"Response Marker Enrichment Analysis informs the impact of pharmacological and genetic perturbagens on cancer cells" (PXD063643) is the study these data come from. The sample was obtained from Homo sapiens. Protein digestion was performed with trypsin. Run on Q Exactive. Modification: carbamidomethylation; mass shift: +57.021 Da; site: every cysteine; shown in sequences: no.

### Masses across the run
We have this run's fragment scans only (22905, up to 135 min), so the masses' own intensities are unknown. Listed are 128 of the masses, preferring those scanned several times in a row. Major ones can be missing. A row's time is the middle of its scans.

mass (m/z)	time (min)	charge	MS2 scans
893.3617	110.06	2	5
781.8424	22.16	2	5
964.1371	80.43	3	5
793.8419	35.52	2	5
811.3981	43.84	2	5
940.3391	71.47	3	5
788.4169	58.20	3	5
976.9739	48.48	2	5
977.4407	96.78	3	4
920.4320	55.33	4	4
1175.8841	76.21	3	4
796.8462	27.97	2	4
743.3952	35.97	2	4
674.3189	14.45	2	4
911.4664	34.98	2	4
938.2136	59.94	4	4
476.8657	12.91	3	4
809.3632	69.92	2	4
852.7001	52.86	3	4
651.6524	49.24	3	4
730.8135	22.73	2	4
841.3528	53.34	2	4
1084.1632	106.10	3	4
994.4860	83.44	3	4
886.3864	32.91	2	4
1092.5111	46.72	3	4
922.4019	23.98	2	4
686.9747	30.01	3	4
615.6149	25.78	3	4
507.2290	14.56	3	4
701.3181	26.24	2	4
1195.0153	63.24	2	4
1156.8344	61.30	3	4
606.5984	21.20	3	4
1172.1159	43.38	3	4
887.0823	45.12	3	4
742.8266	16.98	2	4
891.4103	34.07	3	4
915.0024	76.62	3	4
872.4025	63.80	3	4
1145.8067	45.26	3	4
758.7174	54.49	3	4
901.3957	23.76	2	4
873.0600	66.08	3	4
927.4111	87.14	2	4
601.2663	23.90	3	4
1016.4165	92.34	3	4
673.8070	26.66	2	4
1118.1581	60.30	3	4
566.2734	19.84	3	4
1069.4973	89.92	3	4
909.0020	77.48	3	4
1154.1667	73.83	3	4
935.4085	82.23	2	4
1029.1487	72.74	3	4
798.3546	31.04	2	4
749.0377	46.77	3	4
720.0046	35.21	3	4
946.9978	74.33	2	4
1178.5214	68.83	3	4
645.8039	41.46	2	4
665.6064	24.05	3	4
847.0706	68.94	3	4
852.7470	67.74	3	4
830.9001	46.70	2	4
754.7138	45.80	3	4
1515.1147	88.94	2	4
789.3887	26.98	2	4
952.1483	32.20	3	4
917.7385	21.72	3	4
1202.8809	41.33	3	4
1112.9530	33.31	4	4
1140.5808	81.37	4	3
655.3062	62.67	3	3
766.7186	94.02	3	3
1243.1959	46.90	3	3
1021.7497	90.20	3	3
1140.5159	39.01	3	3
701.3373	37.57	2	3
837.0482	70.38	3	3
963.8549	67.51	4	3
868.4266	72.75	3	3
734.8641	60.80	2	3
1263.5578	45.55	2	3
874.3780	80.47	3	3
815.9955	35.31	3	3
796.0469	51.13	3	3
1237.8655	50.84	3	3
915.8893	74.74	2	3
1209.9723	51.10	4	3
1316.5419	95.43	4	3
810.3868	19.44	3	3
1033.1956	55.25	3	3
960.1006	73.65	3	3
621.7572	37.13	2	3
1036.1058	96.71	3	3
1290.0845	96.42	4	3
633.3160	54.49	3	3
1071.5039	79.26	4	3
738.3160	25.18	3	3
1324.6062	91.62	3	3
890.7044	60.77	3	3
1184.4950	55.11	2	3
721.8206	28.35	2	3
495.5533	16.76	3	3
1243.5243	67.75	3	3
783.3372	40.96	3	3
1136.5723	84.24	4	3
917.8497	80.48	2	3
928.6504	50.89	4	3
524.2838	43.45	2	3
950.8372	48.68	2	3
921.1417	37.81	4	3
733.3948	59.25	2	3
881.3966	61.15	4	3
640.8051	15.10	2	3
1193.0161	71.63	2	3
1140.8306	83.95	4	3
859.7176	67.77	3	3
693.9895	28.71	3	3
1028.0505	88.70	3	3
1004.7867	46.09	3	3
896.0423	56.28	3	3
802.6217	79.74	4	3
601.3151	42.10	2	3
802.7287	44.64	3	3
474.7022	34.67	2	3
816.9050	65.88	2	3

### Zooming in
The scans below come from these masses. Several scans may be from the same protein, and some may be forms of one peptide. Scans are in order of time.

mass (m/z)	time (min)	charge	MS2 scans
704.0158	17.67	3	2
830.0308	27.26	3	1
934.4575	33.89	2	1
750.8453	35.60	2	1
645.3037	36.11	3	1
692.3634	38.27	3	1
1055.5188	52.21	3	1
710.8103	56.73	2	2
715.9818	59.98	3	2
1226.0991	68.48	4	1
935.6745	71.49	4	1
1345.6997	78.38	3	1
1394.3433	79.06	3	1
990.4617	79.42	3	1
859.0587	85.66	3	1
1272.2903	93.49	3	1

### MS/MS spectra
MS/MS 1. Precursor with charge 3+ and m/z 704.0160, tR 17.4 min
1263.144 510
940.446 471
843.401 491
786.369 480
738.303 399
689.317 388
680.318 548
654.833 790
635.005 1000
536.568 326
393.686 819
Ranking: {"KKPAPLPPSSS[Phospho]PGPPSQDSR": "65%", "KKPAPLPPSS[Phospho]SPGPPSQDSR": "10%", "KKPAPLPPS[Phospho]SSPGPPSQDSR": "10%"}
The fragments leave the site open.
Matched peaks for the leading candidate:
- 689.317: y6
- 786.369: y7
- 393.686: y7 2+
- 843.401: y8
- 940.446: y9
- 738.303: y14 2+

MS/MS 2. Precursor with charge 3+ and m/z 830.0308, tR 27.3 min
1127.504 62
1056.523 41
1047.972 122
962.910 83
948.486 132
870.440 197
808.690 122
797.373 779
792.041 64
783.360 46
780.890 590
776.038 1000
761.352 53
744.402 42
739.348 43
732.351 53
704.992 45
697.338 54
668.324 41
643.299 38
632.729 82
Ranking: not identified

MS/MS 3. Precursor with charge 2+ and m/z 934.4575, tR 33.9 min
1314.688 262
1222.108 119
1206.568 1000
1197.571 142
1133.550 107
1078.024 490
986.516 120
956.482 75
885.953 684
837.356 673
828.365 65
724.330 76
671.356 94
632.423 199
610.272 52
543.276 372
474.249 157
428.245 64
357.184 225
Ranking: {"LENVSQLSLDKS[Phospho]PTEK": "80%", "LENVSQLS[Phospho]LDKSPTEK": "10%"}
The fragments leave the site open.
Matched peaks for the leading candidate:
- 474.249: y4
- 1197.571: y10
- 357.184: b3
- 543.276: b5
- 986.516: y9-H3PO4
- 1314.688: y12-H3PO4

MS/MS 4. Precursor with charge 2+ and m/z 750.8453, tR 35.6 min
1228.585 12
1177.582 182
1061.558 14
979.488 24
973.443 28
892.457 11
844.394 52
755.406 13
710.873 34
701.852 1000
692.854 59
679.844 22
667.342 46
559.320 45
Ranking: {"S[Phospho]RPTSFADELAAR": "99%"}
Matched peaks:
- 559.320: y5
- 892.457: y8
- 979.488: y9
- 1177.582: y11
- 667.342: y12 2+
- 844.394: b8-H3PO4
- 973.443: b9-H3PO4
- 1228.585: b12-H3PO4
- 701.852: prec-H3PO4 2+

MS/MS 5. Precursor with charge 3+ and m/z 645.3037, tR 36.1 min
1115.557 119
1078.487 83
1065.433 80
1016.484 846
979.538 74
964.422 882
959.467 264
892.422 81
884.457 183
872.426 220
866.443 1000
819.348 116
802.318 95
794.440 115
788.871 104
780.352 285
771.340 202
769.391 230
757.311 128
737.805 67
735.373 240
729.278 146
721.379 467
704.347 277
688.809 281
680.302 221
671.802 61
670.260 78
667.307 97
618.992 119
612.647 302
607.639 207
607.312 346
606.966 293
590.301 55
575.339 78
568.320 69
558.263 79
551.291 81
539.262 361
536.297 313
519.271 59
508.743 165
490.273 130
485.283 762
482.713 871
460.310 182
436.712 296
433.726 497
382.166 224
Ranking: no confident match

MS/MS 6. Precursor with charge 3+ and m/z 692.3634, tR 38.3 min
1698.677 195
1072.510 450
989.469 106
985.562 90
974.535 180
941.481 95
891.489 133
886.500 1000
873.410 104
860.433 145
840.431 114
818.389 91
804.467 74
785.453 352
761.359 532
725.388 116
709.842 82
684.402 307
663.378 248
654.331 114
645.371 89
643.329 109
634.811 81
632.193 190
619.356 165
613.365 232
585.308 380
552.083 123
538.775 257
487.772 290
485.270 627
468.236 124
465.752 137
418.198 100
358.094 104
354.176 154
Ranking: {"TS[Phospho]PKPAVVETVTTAKPQQI": "90%", "T[Phospho]SPKPAVVETVTTAKPQQI": "10%"}
The fragments leave the site open.
Matched peaks for the leading candidate:
- 485.270: y4
- 613.365: y5
- 684.402: y6
- 785.453: y7
- 886.500: y8
- 985.562: y9
- 761.359: b7
- 860.433: b8
- 989.469: b9
- 663.378: b7-H3PO4
- 891.489: b9-H3PO4
- 1072.510: b10-H2O
- 354.176: internal PQQ

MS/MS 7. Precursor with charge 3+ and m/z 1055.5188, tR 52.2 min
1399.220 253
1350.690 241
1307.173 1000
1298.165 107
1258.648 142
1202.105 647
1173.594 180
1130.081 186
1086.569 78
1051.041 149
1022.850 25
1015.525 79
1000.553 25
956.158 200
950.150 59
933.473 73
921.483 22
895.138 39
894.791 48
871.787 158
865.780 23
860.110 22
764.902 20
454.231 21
Ranking: {"SLS[Phospho]PSPLGSSAASTALERPSFLSQTGHGVSR": "75%", "S[Phospho]LSPSPLGSSAASTALERPSFLSQTGHGVSR": "15%"}
The fragments leave the site open.
Matched peaks for the leading candidate:
- 764.902: y14 2+
- 921.483: y17 2+
- 1015.525: y19 2+
- 1051.041: y20 2+
- 1086.569: y21 2+
- 1130.081: y22 2+
- 1173.594: y23 2+
- 1202.105: y24 2+
- 1258.648: y25 2+
- 1307.173: y26 2+
- 1350.690: y27 2+
- 1399.220: y28 2+
- 1298.165: y26-H2O 2+
- 454.231: b5-H3PO4
- 1022.850: prec-H3PO4 3+

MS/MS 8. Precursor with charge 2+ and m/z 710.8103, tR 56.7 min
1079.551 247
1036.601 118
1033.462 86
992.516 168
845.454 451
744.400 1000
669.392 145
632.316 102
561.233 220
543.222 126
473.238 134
Ranking: {"S[Phospho]SSSFTPFIDPR": "40%", "SS[Phospho]SSFTPFIDPR": "25%", "SSS[Phospho]SFTPFIDPR": "25%"}
The fragments leave the site open.
Matched peaks for the leading candidate:
- 744.400: y6
- 845.454: y7
- 992.516: y8
- 1079.551: y9
- 473.238: internal PFID

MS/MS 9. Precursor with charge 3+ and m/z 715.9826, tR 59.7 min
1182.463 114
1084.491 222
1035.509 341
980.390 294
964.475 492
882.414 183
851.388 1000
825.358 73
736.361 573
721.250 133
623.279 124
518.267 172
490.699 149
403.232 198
Ranking: {"MKPAGS[Phospho]VNDMALDAFDLDR": "90%"}
Matched peaks:
- 403.232: y3
- 736.361: y6
- 851.388: y7
- 964.475: y8
- 1035.509: y9
- 980.390: b9
- 490.699: b9 2+
- 1182.463: b11
- 882.414: b9-H3PO4
- 1084.491: b11-H3PO4

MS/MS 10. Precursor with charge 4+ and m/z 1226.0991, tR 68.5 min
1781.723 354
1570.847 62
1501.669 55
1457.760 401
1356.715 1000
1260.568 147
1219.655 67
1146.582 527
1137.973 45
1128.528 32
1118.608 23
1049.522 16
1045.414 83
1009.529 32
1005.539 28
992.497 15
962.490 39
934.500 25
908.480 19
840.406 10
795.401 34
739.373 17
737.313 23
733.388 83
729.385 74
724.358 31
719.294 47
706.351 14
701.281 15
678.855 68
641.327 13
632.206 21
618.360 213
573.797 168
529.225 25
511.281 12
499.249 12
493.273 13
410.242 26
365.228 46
Ranking: not identified

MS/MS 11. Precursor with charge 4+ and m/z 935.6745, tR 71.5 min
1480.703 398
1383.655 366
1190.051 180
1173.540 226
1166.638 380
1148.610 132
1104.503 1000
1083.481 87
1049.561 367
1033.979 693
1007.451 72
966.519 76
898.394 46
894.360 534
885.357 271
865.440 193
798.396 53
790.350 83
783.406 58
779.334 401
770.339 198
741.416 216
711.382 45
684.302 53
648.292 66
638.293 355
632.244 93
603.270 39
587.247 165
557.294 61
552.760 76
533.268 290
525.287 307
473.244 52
Ranking: {"LAALKDEPQTVPDVPSFGES[Phospho]PPLS[Phospho]PIDMDTQER": "60%", "LAALKDEPQTVPDVPS[Phospho]FGESPPLS[Phospho]PIDMDTQER": "25%"}
The fragments leave the site open.
Matched peaks for the leading candidate:
- 533.268: y4
- 648.292: y5
- 779.334: y6
- 894.360: y7
- 1007.451: y8
- 1104.503: y9
- 552.760: y9 2+
- 741.416: b7
- 966.519: b9
- 1166.638: b11
- 1173.540: y10-H3PO4
- 1383.655: y12-H3PO4
- 1480.703: y13-H3PO4
- 1049.561: b10-H2O
- 525.287: b10-H2O 2+
- 1148.610: b11-H2O

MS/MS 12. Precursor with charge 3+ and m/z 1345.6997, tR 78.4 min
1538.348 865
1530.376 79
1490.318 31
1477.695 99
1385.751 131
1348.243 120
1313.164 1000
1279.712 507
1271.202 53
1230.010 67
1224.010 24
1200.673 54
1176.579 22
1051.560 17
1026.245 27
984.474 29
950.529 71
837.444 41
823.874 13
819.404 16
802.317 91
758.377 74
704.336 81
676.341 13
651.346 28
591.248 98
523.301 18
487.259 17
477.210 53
Ranking: {"[Gln->pyro-Glu]-QAS[Phospho]PQNLGTPGLLHPQTSPLLHSLVGQHILSVQQFTK": "85%"}
Matched peaks:
- 651.346: y5
- 837.444: y7
- 950.529: y8
- 1200.673: y10
- 1385.751: y12
- 1279.712: y23 2+
- 1348.243: y24 2+
- 1538.348: y28 2+
- 802.317: b7
- 1477.695: b14
- 523.301: y9-H2O 2+
- 1271.202: y23-NH3 2+
- 477.210: b5-H3PO4
- 591.248: b6-H3PO4
- 704.336: b7-H3PO4

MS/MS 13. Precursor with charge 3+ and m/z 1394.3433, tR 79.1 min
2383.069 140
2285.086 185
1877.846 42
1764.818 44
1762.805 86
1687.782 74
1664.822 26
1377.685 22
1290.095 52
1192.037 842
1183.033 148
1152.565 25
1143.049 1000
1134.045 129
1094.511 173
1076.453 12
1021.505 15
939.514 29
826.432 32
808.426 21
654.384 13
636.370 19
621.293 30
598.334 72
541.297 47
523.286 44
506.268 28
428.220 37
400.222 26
Ranking: {"EALNIIGDISTSTVSTPVPPPVDDTWLQSASSHS[Phospho]PTPQR": "50%", "EALNIIGDISTSTVSTPVPPPVDDTWLQSASS[Phospho]HSPTPQR": "20%", "EALNIIGDISTSTVSTPVPPPVDDTWLQSAS[Phospho]SHSPTPQR": "15%"}
The fragments leave the site open.
Matched peaks for the leading candidate:
- 598.334: y5
- 1076.453: y9
- 1762.805: y15
- 1877.846: y16
- 2383.069: y21
- 1192.037: y21 2+
- 1290.095: y23 2+
- 428.220: b4
- 541.297: b5
- 654.384: b6
- 826.432: b8
- 939.514: b9
- 1377.685: y13-H3PO4
- 1664.822: y15-H3PO4
- 1094.511: y20-H3PO4 2+
- 2285.086: y21-H3PO4
- 1143.049: y21-H3PO4 2+
- 1183.033: y21-H2O 2+
- 523.286: b5-H2O
- 636.370: b6-H2O
- 808.426: b8-H2O
- 400.222: a4

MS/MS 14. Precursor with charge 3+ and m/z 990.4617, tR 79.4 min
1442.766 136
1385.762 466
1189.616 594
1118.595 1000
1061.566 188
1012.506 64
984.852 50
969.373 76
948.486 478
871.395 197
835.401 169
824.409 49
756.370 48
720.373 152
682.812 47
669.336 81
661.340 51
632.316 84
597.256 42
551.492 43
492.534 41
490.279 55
Ranking: {"TQLAS[Phospho]WSDPTEETGPVAGILDTETLEK selected as M+1": "35%", "T[Phospho]QLASWSDPTEETGPVAGILDTETLEK selected as M+1": "30%", "TQLASWS[Phospho]DPTEETGPVAGILDTETLEK selected as M+1": "25%"}
The fragments leave the site open.
Matched peaks for the leading candidate:
- 490.279: y4
- 720.373: y6
- 835.401: y7
- 948.486: y8
- 1061.566: y9
- 1118.595: y10
- 1189.616: y11
- 1385.762: y13
- 1442.766: y14
- 969.373: b8
- 669.336: b6-H3PO4
- 756.370: b7-H3PO4
- 871.395: b8-H3PO4

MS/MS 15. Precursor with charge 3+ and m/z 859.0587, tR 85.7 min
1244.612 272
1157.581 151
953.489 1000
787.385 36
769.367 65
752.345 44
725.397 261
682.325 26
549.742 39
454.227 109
Ranking: {"QTEVETVM[Oxidation]S[Phospho]EVSGFPMPQLDPR selected as M+2": "35%", "QTEVET[Phospho]VM[Oxidation]SEVSGFPMPQLDPR selected as M+2": "10%", "QT[Phospho]EVETVM[Oxidation]SEVSGFPMPQLDPR selected as M+2": "10%"}
The fragments leave the site open.
Matched peaks for the leading candidate:
- 725.397: y6
- 953.489: y8
- 1157.581: y10
- 1244.612: y11
- 787.385: b7
- 769.367: b7-H2O
- 454.227: internal PQLD
- 682.325: internal PMPQLD

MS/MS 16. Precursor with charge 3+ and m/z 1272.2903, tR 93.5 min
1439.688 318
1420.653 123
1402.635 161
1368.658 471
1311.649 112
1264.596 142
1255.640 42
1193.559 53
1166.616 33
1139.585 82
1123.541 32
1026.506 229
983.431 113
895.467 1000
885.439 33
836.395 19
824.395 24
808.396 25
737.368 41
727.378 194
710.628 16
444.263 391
Ranking: {"APPLPDS[Phospho]PQPLASSPGPW[Oxidation]GLEALAGGDLMPAPADPTAR selected as M+1": "55%", "APPLPDS[Phospho]PQPLASSP[Oxidation]GPWGLEALAGGDLMPAPADPTAR selected as M+1": "30%"}
The fragments leave the site open.
Matched peaks for the leading candidate:
- 444.263: y4
- 727.378: y7
- 895.467: y9
- 1026.506: y10
- 1139.585: y11
- 1311.649: y13
- 1368.658: y14
- 1439.688: y15
- 983.431: b9
- 1193.559: b11
- 1264.596: b12
- 885.439: b9-H3PO4
- 1166.616: b12-H3PO4
- 1420.653: b14-H2O

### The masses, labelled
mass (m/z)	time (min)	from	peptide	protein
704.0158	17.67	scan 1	KKPAPLPPSSS[Phospho]PGPPSQDSR (site uncertain)	MICALL1
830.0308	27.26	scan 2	unassigned	-
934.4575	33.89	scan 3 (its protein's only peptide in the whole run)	LENVSQLSLDKS[Phospho]PTEK (site uncertain)	PARG (rests on one peptide)
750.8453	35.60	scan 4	S[Phospho]RPTSFADELAAR	WASHC2A (or a close relative)
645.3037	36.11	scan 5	unassigned	-
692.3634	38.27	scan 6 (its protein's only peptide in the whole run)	TS[Phospho]PKPAVVETVTTAKPQQI (site uncertain)	MARS1 (rests on one peptide)
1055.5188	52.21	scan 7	SLS[Phospho]PSPLGSSAASTALERPSFLSQTGHGVSR (site uncertain)	FCHO1
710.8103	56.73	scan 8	S[Phospho]SSSFTPFIDPR (site uncertain)	MAP4K4
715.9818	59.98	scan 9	MKPAGS[Phospho]VNDMALDAFDLDR	EVL
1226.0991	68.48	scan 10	unassigned	-
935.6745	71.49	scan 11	LAALKDEPQTVPDVPSFGES[Phospho]PPLS[Phospho]PIDMDTQER (site uncertain)	JUND
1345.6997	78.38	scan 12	[Gln->pyro-Glu]-QAS[Phospho]PQNLGTPGLLHPQTSPLLHSLVGQHILSVQQFTK	CAD
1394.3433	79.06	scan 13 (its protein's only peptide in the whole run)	EALNIIGDISTSTVSTPVPPPVDDTWLQSASSHS[Phospho]PTPQR (site uncertain)	DNM2 (rests on one peptide)
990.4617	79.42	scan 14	TQLAS[Phospho]WSDPTEETGPVAGILDTETLEK selected as M+1 (site uncertain)	PLEC (or a close relative)
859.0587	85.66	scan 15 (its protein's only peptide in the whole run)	QTEVETVM[Oxidation]S[Phospho]EVSGFPMPQLDPR selected as M+2 (only a guess)	BYSL, if the peptide is right (rests on one peptide)
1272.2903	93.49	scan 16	APPLPDS[Phospho]PQPLASSPGPW[Oxidation]GLEALAGGDLMPAPADPTAR selected as M+1 (site uncertain)	FCHO1

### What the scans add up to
- Scans 7 and 16: 2 peptides of F-BAR domain only protein 1 (FCHO1, O14526). These scans cover residues 517-554 and 583-613 of its 889 residues.